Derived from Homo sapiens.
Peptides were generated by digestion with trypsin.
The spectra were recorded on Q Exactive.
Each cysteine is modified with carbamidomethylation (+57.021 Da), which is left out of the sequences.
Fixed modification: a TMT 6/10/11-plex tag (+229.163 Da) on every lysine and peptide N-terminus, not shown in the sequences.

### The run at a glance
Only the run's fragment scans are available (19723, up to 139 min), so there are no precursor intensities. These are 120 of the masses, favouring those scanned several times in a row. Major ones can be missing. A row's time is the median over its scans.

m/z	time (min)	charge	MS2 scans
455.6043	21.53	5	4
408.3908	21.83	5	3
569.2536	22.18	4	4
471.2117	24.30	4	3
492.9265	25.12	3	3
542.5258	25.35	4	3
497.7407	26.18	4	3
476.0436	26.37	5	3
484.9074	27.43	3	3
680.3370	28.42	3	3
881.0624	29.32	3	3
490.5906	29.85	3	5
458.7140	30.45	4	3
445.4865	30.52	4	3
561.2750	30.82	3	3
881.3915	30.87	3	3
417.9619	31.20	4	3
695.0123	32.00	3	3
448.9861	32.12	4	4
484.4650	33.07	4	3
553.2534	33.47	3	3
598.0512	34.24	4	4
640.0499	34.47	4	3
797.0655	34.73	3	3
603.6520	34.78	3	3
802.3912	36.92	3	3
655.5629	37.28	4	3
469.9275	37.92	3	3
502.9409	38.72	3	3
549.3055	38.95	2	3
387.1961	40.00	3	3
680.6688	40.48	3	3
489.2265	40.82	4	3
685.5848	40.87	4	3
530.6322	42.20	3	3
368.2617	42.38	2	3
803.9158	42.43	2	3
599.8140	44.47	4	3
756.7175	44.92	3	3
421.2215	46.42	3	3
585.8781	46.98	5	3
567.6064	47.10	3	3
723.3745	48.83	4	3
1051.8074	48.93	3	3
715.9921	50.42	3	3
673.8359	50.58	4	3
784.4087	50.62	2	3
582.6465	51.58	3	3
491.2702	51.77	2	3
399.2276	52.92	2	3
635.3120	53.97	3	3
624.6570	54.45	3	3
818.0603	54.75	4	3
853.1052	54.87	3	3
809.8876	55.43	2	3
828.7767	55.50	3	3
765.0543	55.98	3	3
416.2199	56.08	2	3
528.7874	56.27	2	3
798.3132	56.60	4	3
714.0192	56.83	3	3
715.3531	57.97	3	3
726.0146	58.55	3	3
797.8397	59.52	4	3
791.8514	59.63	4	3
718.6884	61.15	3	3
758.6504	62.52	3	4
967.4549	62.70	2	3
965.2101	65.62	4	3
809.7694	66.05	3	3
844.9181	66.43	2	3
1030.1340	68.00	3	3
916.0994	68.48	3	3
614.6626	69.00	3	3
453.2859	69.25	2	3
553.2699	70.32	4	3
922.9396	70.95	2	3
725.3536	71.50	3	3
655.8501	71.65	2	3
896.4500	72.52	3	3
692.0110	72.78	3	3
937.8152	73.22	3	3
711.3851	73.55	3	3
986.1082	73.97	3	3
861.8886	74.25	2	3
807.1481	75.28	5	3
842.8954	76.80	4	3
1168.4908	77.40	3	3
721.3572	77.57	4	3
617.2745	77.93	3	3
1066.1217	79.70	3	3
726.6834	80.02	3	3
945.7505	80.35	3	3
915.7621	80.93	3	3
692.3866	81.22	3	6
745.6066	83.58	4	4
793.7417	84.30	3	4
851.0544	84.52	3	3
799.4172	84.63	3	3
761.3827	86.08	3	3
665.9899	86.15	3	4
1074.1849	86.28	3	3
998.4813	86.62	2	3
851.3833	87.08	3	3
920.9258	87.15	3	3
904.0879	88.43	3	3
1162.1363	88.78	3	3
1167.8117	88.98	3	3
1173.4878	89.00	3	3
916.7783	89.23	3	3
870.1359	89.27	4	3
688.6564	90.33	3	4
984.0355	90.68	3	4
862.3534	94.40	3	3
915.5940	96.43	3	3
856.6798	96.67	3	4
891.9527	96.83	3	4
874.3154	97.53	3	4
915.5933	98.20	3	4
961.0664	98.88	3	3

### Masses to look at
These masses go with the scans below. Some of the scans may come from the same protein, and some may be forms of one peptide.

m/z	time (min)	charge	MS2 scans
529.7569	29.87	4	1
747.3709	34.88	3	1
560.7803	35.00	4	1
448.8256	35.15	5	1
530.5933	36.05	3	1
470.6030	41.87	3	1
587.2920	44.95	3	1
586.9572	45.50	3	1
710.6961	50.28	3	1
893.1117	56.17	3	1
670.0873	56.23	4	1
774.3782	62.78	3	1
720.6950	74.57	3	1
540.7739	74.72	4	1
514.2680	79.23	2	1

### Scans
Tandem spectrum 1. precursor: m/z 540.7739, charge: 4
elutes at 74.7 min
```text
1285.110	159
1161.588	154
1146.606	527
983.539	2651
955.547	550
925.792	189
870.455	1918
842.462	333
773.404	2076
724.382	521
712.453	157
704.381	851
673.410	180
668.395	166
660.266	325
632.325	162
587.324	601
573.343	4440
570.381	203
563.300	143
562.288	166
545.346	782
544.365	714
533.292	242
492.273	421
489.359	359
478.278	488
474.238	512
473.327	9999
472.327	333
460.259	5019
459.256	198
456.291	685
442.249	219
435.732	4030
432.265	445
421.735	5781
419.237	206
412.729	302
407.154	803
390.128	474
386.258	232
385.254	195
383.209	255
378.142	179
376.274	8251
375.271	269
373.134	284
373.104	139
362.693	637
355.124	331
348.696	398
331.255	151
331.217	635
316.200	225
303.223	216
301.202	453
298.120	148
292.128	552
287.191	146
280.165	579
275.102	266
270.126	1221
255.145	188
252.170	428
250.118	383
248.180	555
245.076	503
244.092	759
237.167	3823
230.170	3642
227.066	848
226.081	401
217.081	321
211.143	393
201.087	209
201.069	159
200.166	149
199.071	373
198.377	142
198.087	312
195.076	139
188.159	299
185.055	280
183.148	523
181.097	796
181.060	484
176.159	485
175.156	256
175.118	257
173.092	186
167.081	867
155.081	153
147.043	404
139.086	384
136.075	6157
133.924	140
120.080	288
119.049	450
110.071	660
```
Possible identities:
  TEIMS(ph)PLYQDEAPK - 99%
Labelled peaks:
* 136.075 = Y immonium
* 173.092 = int EA-CO
* 183.148 = int PL-CO
* 201.087 = int EA
* 211.143 = int PL
* 217.081 = int DE-CO
* 227.066 = int DE-H2O
* 230.170 = whole tag
* 237.167 = y2++
* 244.092 = int QD
* 245.076 = int DE
* 292.128 = int YQ
* 303.223 = a1
* 331.217 = b1
* 355.124 = int QDE-H2O
* 373.134 = int QDE
* 376.274 = y1
* 378.142 = int S(ph)PL
* 407.154 = int YQD
* 432.265 = a2
* 442.249 = b2-H2O
* 460.259 = b2
* 473.327 = y2
* 544.365 = y3
* 545.346 = a3
* 573.343 = b3
* 673.410 = y4
* 704.381 = b4
* 773.404 = b5-H3PO4
* 870.455 = b6-H3PO4
* 983.539 = b7-H3PO4
* 1146.606 = b8-H3PO4

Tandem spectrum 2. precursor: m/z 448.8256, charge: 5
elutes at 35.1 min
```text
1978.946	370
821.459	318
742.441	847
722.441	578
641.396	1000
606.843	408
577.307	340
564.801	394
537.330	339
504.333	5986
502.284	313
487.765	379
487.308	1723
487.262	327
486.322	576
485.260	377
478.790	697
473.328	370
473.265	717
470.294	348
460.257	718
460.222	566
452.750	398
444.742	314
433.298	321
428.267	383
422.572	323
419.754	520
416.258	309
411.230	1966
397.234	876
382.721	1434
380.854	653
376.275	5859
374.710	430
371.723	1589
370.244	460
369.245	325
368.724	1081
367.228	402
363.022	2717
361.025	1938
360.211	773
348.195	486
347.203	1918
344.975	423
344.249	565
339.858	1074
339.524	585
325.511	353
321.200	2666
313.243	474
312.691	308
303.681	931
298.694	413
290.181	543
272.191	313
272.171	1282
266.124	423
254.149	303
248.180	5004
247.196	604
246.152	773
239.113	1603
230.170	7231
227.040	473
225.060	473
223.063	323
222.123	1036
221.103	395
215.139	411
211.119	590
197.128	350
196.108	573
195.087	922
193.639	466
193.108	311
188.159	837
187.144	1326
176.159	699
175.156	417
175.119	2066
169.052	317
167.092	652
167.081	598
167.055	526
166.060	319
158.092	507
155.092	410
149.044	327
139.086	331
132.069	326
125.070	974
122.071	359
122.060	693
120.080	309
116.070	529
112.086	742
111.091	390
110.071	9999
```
Possible identities:
  RTHS(ph)AGTS(ph)PTITHQK - 70%
  RTHS(ph)AGT(ph)SPTITHQK - 20%
The doubt is over which residue is modified.
Labelled peaks (first sequence):
* 110.071 = H immonium
* 112.086 = R-NH3 immonium
* 193.639 = b1++
* 230.170 = whole tag
* 312.691 = b3++
* 321.200 = y3++
* 347.203 = b4-H3PO4++
* 371.723 = y4++
* 376.275 = y1
* 382.721 = b5-H3PO4++
* 411.230 = b6-H3PO4++
* 419.754 = y5-NH3++
* 428.267 = y5++
* 460.222 = b6++
* 470.294 = b2-NH3
* 478.790 = y6++
* 486.322 = y2-H2O
* 487.308 = y2-NH3
* 504.333 = y2
* 641.396 = y3
* 742.441 = y4
* 821.459 = b6-H3PO4

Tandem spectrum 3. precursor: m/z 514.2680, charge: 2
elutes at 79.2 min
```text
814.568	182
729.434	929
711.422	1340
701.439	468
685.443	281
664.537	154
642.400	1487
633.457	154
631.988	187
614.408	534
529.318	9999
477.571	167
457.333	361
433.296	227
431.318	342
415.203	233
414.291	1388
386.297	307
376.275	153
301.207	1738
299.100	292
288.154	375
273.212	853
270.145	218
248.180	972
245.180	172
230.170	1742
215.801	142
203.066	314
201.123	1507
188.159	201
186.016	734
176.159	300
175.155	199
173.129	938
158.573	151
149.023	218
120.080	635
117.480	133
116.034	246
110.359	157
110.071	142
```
Possible identities:
  ALDISLS(ph) - 99%
Labelled peaks:
* 186.016 = y1
* 201.123 = y2-H3PO4
* 230.170 = whole tag
* 273.212 = a1
* 288.154 = y3-H3PO4
* 299.100 = y2
* 301.207 = b1
* 386.297 = a2
* 414.291 = b2
* 529.318 = b3
* 614.408 = a4
* 642.400 = b4
* 701.439 = a5
* 711.422 = b5-H2O
* 729.434 = b5

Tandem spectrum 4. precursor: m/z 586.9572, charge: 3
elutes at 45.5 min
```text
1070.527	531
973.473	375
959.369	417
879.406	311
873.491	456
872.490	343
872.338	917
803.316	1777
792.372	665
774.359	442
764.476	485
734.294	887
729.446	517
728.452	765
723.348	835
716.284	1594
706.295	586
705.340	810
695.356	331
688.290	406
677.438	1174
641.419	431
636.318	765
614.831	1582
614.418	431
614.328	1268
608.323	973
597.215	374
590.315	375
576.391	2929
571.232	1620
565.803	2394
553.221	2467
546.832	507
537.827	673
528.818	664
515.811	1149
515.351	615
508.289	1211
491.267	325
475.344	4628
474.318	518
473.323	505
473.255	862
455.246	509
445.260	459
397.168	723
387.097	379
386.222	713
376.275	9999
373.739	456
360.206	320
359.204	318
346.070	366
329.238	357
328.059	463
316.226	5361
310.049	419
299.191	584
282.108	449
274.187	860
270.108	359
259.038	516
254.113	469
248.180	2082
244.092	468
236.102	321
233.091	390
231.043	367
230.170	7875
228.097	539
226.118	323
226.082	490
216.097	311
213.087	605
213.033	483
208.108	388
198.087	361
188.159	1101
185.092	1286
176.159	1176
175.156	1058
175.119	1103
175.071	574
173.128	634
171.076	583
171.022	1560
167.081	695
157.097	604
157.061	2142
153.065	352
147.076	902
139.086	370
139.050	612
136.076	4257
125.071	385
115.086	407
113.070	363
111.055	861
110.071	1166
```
Possible identities:
  S(ph)SSYSSSSTTVK - 95%
Labelled peaks:
* 136.076 = Y immonium
* 230.170 = whole tag
* 376.275 = y1
* 386.222 = b2-H3PO4
* 397.168 = b1
* 473.255 = b3-H3PO4
* 475.344 = y2
* 553.221 = b3-H2O
* 571.232 = b3
* 576.391 = y3
* 636.318 = b4-H3PO4
* 677.438 = y4
* 706.295 = a4
* 716.284 = b4-H2O
* 723.348 = b5-H3PO4
* 734.294 = b4
* 764.476 = y5
* 803.316 = b5-H2O

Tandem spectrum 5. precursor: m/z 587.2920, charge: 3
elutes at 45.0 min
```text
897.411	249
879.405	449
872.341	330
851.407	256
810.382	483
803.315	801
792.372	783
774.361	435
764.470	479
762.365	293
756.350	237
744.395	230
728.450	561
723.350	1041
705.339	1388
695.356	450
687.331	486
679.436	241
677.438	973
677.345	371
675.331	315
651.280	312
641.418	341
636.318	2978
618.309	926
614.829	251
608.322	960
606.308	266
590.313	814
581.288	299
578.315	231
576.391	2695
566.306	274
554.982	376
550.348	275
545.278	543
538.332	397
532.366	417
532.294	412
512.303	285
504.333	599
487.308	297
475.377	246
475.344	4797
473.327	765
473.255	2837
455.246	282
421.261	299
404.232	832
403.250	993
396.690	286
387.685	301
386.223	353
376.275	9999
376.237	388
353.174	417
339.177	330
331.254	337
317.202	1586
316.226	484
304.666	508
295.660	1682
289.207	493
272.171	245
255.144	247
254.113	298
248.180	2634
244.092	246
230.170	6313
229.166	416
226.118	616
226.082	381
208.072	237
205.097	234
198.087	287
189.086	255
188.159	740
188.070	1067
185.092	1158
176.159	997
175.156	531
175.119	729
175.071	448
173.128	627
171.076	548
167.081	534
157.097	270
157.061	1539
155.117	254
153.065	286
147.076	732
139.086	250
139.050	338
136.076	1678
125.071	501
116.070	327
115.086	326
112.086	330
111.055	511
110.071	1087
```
Possible identities:
  SSS(ph)YSSSSTTVK at M+1 - 90%
Labelled peaks:
* 136.076 = Y immonium
* 147.076 = int SS-CO
* 157.061 = int SS-H2O
* 171.076 = int ST-H2O
* 175.071 = int SS
* 189.086 = int ST
* 230.170 = whole tag
* 289.207 = a1
* 317.202 = b1
* 376.237 = a2
* 376.275 = y1
* 386.223 = b2-H2O
* 404.232 = b2
* 473.255 = b3-H3PO4
* 475.344 = y2
* 576.391 = y3
* 636.318 = b4-H3PO4
* 677.438 = y4
* 723.350 = b5-H3PO4
* 764.470 = y5
* 803.315 = b5-H2O
* 810.382 = b6-H3PO4
* 897.411 = b7-H3PO4

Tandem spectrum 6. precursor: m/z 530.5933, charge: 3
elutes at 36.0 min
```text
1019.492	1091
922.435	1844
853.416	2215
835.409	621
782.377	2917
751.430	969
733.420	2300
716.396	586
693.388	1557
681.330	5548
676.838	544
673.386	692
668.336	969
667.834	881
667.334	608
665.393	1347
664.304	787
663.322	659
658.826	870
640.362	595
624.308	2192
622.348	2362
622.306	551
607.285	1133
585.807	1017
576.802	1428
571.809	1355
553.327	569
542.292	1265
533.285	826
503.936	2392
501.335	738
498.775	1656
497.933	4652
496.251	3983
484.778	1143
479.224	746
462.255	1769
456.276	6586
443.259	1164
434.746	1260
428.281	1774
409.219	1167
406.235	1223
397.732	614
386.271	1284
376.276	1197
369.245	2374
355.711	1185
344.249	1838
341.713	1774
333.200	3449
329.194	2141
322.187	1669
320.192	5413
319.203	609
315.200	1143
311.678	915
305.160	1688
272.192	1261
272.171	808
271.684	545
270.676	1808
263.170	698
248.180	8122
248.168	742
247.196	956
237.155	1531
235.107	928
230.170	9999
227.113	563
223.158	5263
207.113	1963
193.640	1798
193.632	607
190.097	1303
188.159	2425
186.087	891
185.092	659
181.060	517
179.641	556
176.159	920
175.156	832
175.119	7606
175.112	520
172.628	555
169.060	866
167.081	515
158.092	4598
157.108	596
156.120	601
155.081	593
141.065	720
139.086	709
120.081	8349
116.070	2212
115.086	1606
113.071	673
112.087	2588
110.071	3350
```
Possible identities:
  RSPS(ph)ATGQSSFR - 99%
Labelled peaks:
* 112.087 = R-NH3 immonium
* 120.081 = F immonium
* 157.108 = y1-H2O
* 158.092 = y1-NH3
* 167.081 = int SP-H2O
* 175.119 = y1
* 185.092 = int SP
* 186.087 = int GQ
* 193.640 = b1++
* 207.113 = int SF-CO
* 230.170 = whole tag
* 235.107 = int SF
* 237.155 = b2++
* 305.160 = y2-NH3
* 320.192 = b4-H3PO4++
* 322.187 = y2
* 355.711 = b5-H3PO4++
* 386.271 = b1
* 406.235 = b6-H3PO4++
* 409.219 = y3
* 434.746 = b7-H3PO4++
* 456.276 = b2-NH3
* 479.224 = y4-NH3
* 496.251 = y4
* 497.933 = precursor-H3PO4+++
* 498.775 = b8-H3PO4++
* 542.292 = b9-H3PO4++
* 553.327 = b3-NH3
* 585.807 = b10-H3PO4++
* 607.285 = y5-NH3
* 624.308 = y5
* 663.322 = y6-H2O
* 664.304 = y6-NH3
* 681.330 = y6
* 782.377 = y7
* 835.409 = y8-H2O
* 853.416 = y8
* 922.435 = y9-H3PO4
* 1019.492 = y10-H3PO4

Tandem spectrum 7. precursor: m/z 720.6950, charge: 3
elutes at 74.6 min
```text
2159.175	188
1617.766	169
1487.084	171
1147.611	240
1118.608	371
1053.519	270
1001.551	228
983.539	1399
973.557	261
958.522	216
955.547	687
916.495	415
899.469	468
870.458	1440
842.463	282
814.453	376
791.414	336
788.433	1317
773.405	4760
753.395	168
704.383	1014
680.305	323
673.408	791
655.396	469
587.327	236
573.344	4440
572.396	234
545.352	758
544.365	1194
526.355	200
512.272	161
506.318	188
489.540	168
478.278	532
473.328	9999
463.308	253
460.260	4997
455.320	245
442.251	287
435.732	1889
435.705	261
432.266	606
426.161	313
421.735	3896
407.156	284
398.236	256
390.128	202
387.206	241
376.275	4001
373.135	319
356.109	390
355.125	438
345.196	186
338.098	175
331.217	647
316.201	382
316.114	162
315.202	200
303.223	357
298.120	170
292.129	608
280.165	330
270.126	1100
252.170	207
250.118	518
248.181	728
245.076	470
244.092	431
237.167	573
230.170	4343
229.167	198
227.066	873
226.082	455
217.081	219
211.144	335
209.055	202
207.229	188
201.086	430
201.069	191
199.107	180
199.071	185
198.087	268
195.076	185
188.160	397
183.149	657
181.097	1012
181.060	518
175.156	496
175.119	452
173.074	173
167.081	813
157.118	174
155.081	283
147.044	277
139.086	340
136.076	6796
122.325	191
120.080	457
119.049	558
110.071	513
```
Same neutral mass as scan 1, in a different charge state and at about the same time. Recurring here: that scan's b2, b3, b4, y1, y2, y2++, y3 and y4.
Possible identities:
  TEIMS(ph)PLYQDEAPK - 99%
Labelled peaks:
* 136.076 = Y immonium
* 183.149 = int PL-CO
* 201.086 = int EA
* 211.144 = int PL
* 217.081 = int DE-CO
* 227.066 = int DE-H2O
* 230.170 = whole tag
* 237.167 = y2++
* 244.092 = int QD
* 245.076 = int DE
* 292.129 = int YQ
* 303.223 = a1
* 316.114 = int DEA
* 331.217 = b1
* 355.125 = int QDE-H2O
* 373.135 = int QDE
* 376.275 = y1
* 407.156 = int YQD
* 432.266 = a2
* 442.251 = b2-H2O
* 455.320 = y2-H2O
* 460.260 = b2
* 473.328 = y2
* 526.355 = y3-H2O
* 544.365 = y3
* 545.352 = a3
* 573.344 = b3
* 655.396 = y4-H2O
* 673.408 = y4
* 704.383 = b4
* 773.405 = b5-H3PO4
* 788.433 = y5
* 870.458 = b6-H3PO4
* 899.469 = y6-NH3
* 916.495 = y6
* 983.539 = b7-H3PO4

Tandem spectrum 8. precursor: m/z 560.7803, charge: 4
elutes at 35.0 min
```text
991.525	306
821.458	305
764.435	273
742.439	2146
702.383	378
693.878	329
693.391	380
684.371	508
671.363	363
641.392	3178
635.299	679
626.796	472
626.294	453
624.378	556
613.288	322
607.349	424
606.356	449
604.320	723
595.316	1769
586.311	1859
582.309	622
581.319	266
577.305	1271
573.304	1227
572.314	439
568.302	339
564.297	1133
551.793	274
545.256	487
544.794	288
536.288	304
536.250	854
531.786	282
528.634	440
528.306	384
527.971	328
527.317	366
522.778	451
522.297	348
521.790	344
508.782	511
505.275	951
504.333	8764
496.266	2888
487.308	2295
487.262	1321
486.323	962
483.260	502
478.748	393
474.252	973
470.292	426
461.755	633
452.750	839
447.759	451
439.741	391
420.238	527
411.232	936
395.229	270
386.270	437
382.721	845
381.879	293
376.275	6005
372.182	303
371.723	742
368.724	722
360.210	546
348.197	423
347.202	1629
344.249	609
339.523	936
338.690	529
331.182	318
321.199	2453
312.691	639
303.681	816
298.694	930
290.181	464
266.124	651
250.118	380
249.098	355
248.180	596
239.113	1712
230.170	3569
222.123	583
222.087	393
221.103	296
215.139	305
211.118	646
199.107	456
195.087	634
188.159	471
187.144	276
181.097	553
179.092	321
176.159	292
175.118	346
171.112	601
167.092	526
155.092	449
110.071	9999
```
Possible identities:
  RTHS(ph)AGTS(ph)PTITHQK - 95%
Labelled peaks:
* 110.071 = H immonium
* 171.112 = int PT-CO
* 181.097 = int PT-H2O
* 187.144 = int TI-CO
* 199.107 = int PT
* 211.118 = int TH-CO
* 215.139 = int TI
* 221.103 = int TH-H2O
* 230.170 = whole tag
* 239.113 = int TH
* 266.124 = int HQ
* 312.691 = b3++
* 321.199 = y3++
* 347.202 = b4-H3PO4++
* 371.723 = y4++
* 376.275 = y1
* 382.721 = b5-H3PO4++
* 386.270 = b1
* 411.232 = b6-H3PO4++
* 461.755 = b7-H3PO4++
* 470.292 = b2-NH3
* 486.323 = y2-H2O
* 487.308 = y2-NH3
* 504.333 = y2
* 527.317 = y7++
* 536.288 = precursor-H3PO4++++
* 545.256 = b8-H3PO4++
* 607.349 = b3-NH3
* 624.378 = b3
* 641.392 = y3
* 693.391 = b4-H3PO4
* 742.439 = y4
* 764.435 = b5-H3PO4
* 821.458 = b6-H3PO4

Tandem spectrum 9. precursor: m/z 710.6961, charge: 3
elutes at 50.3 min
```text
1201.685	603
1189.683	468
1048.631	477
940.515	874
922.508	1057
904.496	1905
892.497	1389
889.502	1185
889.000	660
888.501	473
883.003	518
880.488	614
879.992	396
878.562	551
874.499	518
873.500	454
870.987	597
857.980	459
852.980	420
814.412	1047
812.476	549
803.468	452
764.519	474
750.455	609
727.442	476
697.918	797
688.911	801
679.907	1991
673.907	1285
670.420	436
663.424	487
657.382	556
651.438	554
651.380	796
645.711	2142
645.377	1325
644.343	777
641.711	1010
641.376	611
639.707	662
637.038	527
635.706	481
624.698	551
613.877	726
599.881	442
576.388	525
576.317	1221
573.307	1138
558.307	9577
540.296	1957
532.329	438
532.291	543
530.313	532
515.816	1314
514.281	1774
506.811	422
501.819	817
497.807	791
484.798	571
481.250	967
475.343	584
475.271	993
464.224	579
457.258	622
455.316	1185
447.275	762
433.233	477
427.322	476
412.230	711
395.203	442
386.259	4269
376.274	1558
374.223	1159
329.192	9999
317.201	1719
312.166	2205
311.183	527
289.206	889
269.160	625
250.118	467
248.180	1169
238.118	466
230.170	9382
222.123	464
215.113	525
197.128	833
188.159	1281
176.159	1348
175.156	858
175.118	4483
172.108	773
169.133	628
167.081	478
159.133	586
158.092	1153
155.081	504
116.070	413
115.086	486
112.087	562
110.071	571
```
Possible identities:
  SGTTPKPVINS(ph)T(ph)PGR - 98%
Labelled peaks:
* 112.087 = R-NH3 immonium
* 158.092 = y1-NH3
* 175.118 = y1
* 215.113 = y2-NH3
* 230.170 = whole tag
* 289.206 = a1
* 311.183 = y3-H2O
* 312.166 = y3-NH3
* 317.201 = b1
* 329.192 = y3
* 374.223 = b2
* 412.230 = y4-H3PO4
* 447.275 = a3
* 457.258 = b3-H2O
* 475.271 = b3
* 506.811 = b6-H2O++
* 515.816 = b6++
* 558.307 = b4-H2O
* 576.317 = b4
* 613.877 = b8++
* 651.438 = int PKPV
* 670.420 = b9++
* 727.442 = b10++
* 764.519 = int PKPVI
* 878.562 = int PKPVIN

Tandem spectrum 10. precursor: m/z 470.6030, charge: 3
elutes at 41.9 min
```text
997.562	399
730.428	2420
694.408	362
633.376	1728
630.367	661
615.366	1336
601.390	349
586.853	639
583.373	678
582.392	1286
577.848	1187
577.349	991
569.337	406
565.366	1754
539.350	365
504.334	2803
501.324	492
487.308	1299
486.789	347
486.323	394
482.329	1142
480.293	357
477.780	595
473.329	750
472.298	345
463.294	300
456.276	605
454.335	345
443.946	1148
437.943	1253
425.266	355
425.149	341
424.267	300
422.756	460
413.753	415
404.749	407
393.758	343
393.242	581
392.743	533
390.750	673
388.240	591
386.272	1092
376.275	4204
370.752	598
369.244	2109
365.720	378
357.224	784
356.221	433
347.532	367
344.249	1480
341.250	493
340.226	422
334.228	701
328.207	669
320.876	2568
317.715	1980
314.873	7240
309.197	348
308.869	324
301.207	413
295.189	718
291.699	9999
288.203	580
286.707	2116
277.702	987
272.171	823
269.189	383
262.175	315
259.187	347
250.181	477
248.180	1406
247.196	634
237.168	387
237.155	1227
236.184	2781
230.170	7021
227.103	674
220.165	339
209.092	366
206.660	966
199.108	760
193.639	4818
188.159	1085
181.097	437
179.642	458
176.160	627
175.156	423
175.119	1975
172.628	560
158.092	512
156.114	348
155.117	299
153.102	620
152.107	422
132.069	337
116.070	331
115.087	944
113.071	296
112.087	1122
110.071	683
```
Possible identities:
  RLT(ph)PEQK - 99%
Labelled peaks:
* 112.087 = R-NH3 immonium
* 193.639 = b1++
* 230.170 = whole tag
* 250.181 = b2++
* 291.699 = b3-H3PO4++
* 340.226 = b4-H3PO4++
* 365.720 = y4++
* 376.275 = y1
* 386.272 = b1
* 404.749 = b5-H3PO4++
* 437.943 = precursor-H3PO4+++
* 482.329 = b2-NH3
* 486.323 = y2-H2O
* 487.308 = y2-NH3
* 504.334 = y2
* 582.392 = b3-H3PO4
* 615.366 = y3-H2O
* 633.376 = y3
* 730.428 = y4

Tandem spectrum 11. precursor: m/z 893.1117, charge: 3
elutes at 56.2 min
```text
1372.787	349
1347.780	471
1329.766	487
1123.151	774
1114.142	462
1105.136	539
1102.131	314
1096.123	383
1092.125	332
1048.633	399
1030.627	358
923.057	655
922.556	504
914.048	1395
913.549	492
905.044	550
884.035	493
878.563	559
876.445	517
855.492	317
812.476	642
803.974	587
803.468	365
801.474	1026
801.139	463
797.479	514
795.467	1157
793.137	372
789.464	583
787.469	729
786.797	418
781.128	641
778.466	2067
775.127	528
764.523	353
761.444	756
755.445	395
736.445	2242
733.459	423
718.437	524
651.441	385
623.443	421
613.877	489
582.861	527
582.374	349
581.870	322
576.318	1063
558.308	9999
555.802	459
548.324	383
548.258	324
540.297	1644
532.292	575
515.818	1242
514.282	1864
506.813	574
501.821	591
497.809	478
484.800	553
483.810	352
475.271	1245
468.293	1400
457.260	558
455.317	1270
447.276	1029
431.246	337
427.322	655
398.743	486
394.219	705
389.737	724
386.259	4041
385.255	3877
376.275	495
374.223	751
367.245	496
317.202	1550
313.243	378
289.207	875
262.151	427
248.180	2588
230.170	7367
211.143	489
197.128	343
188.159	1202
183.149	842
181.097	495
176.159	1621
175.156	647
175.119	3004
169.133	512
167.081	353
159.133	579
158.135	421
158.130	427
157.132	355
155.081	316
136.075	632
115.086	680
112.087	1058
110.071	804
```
Against scan 9, the neutral mass is about 547.25 Da heavier. Recurring here: scan 9's b1, b2, b3, b4, b6++, b8++ and y1. Moved by the same mass: that scan's y3 to 876.445 (y7 here).
Possible identities:
  SGTTPKPVINS(ph)T(ph)PGRT(ph)PLR - 85%
  something unlisted - 15%
Labelled peaks:
* 112.087 = R-NH3 immonium
* 175.119 = y1
* 230.170 = whole tag
* 289.207 = a1
* 317.202 = b1
* 367.245 = y3-H2O
* 374.223 = b2
* 385.255 = y3
* 389.737 = y7-H3PO4++
* 447.276 = a3
* 457.260 = b3-H2O
* 468.293 = y4-H3PO4
* 475.271 = b3
* 506.813 = b6-H2O++
* 515.818 = b6++
* 548.258 = y4-H2O
* 548.324 = a4
* 558.308 = b4-H2O
* 576.318 = b4
* 613.877 = b8++
* 651.441 = int PKPV
* 718.437 = b10-H2O++
* 764.523 = int PKPVI
* 778.466 = y7-H3PO4
* 876.445 = y7
* 878.563 = int PKPVIN
* 1030.627 = b6

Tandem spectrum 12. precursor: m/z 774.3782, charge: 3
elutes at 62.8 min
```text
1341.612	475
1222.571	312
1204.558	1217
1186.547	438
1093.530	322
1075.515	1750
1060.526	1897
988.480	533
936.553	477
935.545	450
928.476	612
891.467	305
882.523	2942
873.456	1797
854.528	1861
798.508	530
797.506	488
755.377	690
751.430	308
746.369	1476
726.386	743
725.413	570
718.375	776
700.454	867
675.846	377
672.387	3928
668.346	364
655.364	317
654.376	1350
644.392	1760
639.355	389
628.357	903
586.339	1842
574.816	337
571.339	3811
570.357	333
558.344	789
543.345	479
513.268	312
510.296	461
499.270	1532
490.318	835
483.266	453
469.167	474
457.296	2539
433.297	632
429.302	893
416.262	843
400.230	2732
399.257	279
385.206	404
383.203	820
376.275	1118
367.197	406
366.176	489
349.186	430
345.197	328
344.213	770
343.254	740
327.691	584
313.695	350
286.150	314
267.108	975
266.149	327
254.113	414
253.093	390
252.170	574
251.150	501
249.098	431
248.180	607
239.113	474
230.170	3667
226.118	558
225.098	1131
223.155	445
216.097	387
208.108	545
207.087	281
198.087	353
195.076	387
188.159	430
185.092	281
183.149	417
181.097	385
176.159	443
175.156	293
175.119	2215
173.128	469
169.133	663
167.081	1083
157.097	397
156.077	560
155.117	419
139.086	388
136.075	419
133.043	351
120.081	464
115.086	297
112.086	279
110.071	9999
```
Possible identities:
  GGLNTPLHESDFSGVT(ph)PQR - 95%
Labelled peaks:
* 110.071 = H immonium
* 112.086 = R-NH3 immonium
* 120.081 = F immonium
* 157.097 = int GV
* 175.119 = y1
* 198.087 = int NT-H2O
* 216.097 = int NT
* 223.155 = int LH-CO
* 226.118 = int PQ
* 230.170 = whole tag
* 239.113 = int HE-CO
* 249.098 = int HE-H2O
* 251.150 = int LH
* 267.108 = int HE
* 286.150 = y2-NH3
* 344.213 = b2
* 383.203 = y3-NH3
* 400.230 = y3
* 429.302 = a3
* 457.296 = b3
* 469.167 = int HESD
* 483.266 = y4-H3PO4
* 510.296 = b8++
* 543.345 = a4
* 571.339 = b4
* 574.816 = b9++
* 639.355 = y6-H3PO4
* 644.392 = a5
* 654.376 = b5-H2O
* 655.364 = b5-NH3
* 672.387 = b5
* 675.846 = b11++
* 726.386 = y7-H3PO4
* 751.430 = b6-H2O
* 854.528 = a7
* 873.456 = y8-H3PO4
* 882.523 = b7
* 988.480 = y9-H3PO4
* 1075.515 = y10-H3PO4
* 1204.558 = y11-H3PO4
* 1341.612 = y12-H3PO4

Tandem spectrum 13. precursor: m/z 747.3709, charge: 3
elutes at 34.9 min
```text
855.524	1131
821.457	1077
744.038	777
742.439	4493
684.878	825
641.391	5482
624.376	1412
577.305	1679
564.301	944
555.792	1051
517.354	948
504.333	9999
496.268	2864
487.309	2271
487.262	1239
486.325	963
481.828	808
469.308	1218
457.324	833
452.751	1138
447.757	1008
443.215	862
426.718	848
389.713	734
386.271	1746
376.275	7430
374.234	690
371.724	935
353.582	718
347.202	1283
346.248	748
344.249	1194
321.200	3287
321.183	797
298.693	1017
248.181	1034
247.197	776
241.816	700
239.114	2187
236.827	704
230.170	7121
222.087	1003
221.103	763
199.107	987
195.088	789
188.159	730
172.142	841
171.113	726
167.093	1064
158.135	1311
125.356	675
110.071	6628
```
Possible identities:
  RTHS(ph)AGTS(ph)PTITHQK - 30%
  RTHS(ph)AGT(ph)SPTITHQK - 25%
  RT(ph)HSAGTS(ph)PTITHQK - 10%
  RTHS(ph)AGTSPT(ph)ITHQK - 10%
  something unlisted - 25%
The doubt is over which residue is modified.
Labelled peaks (first sequence):
* 110.071 = H immonium
* 171.113 = int PT-CO
* 199.107 = int PT
* 221.103 = int TH-H2O
* 230.170 = whole tag
* 239.114 = int TH
* 321.200 = y3++
* 347.202 = b4-H3PO4++
* 371.724 = y4++
* 376.275 = y1
* 386.271 = b1
* 469.308 = b2-H2O
* 486.325 = y2-H2O
* 487.309 = y2-NH3
* 504.333 = y2
* 624.376 = b3
* 641.391 = y3
* 742.439 = y4
* 821.457 = b6-H3PO4
* 855.524 = y5

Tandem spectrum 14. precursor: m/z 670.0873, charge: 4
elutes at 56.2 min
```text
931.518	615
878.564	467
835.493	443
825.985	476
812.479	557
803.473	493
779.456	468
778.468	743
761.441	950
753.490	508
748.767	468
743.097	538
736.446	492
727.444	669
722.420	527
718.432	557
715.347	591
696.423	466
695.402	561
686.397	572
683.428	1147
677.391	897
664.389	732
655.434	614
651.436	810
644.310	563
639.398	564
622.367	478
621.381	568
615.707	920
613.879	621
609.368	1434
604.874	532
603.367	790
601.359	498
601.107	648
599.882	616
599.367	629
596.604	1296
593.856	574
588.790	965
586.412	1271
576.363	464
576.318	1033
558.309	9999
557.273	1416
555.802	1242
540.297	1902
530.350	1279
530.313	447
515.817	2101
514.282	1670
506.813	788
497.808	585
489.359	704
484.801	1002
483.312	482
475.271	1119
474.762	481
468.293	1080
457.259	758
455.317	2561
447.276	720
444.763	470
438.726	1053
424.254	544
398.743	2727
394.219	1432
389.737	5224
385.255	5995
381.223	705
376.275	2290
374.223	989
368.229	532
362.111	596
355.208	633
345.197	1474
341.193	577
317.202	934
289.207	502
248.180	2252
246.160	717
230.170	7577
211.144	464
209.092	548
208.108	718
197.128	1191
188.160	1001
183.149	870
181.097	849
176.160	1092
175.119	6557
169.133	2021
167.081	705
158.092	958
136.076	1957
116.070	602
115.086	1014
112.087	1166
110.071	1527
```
The same neutral mass as scan 11, at another charge and at about the same time. The peaks in common include scan 11's b1, b2, b3, b4, b6++, b8++, y1 and y3.
Possible identities:
  SGTTPKPVINS(ph)T(ph)PGRT(ph)PLR - 50%
  SGTT(ph)PKPVINST(ph)PGRT(ph)PLR - 35%
  SGTT(ph)PKPVINS(ph)TPGRT(ph)PLR - 10%
The doubt is over which residue is modified.
Labelled peaks (first sequence):
* 112.087 = R-NH3 immonium
* 158.092 = y1-NH3
* 175.119 = y1
* 230.170 = whole tag
* 289.207 = a1
* 317.202 = b1
* 368.229 = y3-NH3
* 374.223 = b2
* 385.255 = y3
* 389.737 = y7-H3PO4++
* 424.254 = int PVIN
* 438.726 = y7++
* 447.276 = a3
* 457.259 = b3-H2O
* 468.293 = y4-H3PO4
* 475.271 = b3
* 506.813 = b6-H2O++
* 515.817 = b6++
* 558.309 = b4-H2O
* 576.318 = b4
* 604.874 = b8-H2O++
* 613.879 = b8++
* 651.436 = int PKPV
* 718.432 = b10-H2O++
* 727.444 = b10++
* 778.468 = y7-H3PO4
* 878.564 = int PKPVIN

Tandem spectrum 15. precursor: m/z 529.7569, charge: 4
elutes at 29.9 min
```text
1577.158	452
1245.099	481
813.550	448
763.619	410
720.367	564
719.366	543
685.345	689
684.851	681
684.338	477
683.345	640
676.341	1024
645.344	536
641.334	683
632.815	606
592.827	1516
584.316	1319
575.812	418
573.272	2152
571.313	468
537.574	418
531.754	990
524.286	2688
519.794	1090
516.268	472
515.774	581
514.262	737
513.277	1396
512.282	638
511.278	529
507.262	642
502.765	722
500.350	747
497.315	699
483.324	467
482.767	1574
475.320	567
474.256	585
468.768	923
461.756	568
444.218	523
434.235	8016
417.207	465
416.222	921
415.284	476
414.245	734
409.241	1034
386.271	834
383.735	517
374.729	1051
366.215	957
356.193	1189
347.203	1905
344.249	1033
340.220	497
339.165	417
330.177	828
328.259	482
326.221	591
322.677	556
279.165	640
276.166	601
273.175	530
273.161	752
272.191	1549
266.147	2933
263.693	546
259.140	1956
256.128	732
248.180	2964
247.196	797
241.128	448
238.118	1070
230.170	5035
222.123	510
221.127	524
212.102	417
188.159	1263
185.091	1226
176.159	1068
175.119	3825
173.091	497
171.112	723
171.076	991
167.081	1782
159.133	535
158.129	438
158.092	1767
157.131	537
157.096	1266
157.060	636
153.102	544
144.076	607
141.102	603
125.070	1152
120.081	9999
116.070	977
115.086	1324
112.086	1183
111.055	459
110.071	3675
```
Possible identities:
  RRHS(ph)SETFSSTPSATR - 60%
  RRHSS(ph)ETFSSTPSATR - 35%
The doubt is over which residue is modified.
Labelled peaks (first sequence):
* 110.071 = H immonium
* 112.086 = R-NH3 immonium
* 120.081 = F immonium
* 157.096 = int PS-CO
* 158.092 = y1-NH3
* 167.081 = int PS-H2O
* 173.091 = int AT
* 175.119 = y1
* 185.091 = int PS
* 230.170 = whole tag
* 238.118 = int PSA-H2O
* 256.128 = int PSA
* 259.140 = y2-NH3
* 266.147 = y5++
* 276.166 = y2
* 330.177 = y3-NH3
* 340.220 = b3++
* 347.203 = y3
* 374.729 = b4-H3PO4++
* 386.271 = b1
* 416.222 = y4-H2O
* 417.207 = y4-NH3
* 434.235 = y4
* 482.767 = b6-H3PO4++
* 513.277 = y5-H2O
* 514.262 = y5-NH3
* 531.754 = b6++
* 573.272 = b7-H2O++
* 719.366 = y7

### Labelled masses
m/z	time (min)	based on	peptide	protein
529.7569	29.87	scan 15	RRHS(ph)SETFSSTPSATR (site uncertain)	IRS1
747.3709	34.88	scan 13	RTHS(ph)AGTS(ph)PTITHQK (only a guess)	IRS1, if the peptide is right
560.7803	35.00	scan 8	RTHS(ph)AGTS(ph)PTITHQK	IRS1
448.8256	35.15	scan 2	RTHS(ph)AGTS(ph)PTITHQK (site uncertain)	IRS1
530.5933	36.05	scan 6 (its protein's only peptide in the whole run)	RSPS(ph)ATGQSSFR	MAST4 (rests on one peptide)
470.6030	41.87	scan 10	RLT(ph)PEQK	SHROOM3
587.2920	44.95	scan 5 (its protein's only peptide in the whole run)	SSS(ph)YSSSSTTVK at M+1	F2RL1 (rests on one peptide)
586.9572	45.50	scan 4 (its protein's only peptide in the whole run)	S(ph)SSYSSSSTTVK	F2RL1 (rests on one peptide)
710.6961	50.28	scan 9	SGTTPKPVINS(ph)T(ph)PGR	CDC5L
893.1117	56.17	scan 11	SGTTPKPVINS(ph)T(ph)PGRT(ph)PLR	CDC5L
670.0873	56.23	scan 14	SGTTPKPVINS(ph)T(ph)PGRT(ph)PLR (site uncertain)	CDC5L
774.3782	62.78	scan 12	GGLNTPLHESDFSGVT(ph)PQR	CDC5L
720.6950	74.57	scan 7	TEIMS(ph)PLYQDEAPK	FTSJ3
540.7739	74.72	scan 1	TEIMS(ph)PLYQDEAPK	FTSJ3
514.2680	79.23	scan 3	ALDISLS(ph)	FTSJ3

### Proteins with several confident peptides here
- Scans 1, 3 and 7: 2 peptides of pre-rRNA 2'-O-ribose RNA methyltransferase FTSJ3 (FTSJ3, Q8IY81). These scans cover residues 329-335 and 580-593 of its 847 residues.
- Scans 2, 8 and 15: 2 peptides of Insulin receptor substrate 1 (IRS1, P35568). These scans cover residues 524-538 and 1097-1112 of its 1242 residues. Scan 13 may belong here too.
- Scans 9, 11, 12 and 14: 3 peptides of Cell division cycle 5-like protein (CDC5L, Q99459). These scans cover residues 381-399 and 427-445 of its 802 residues.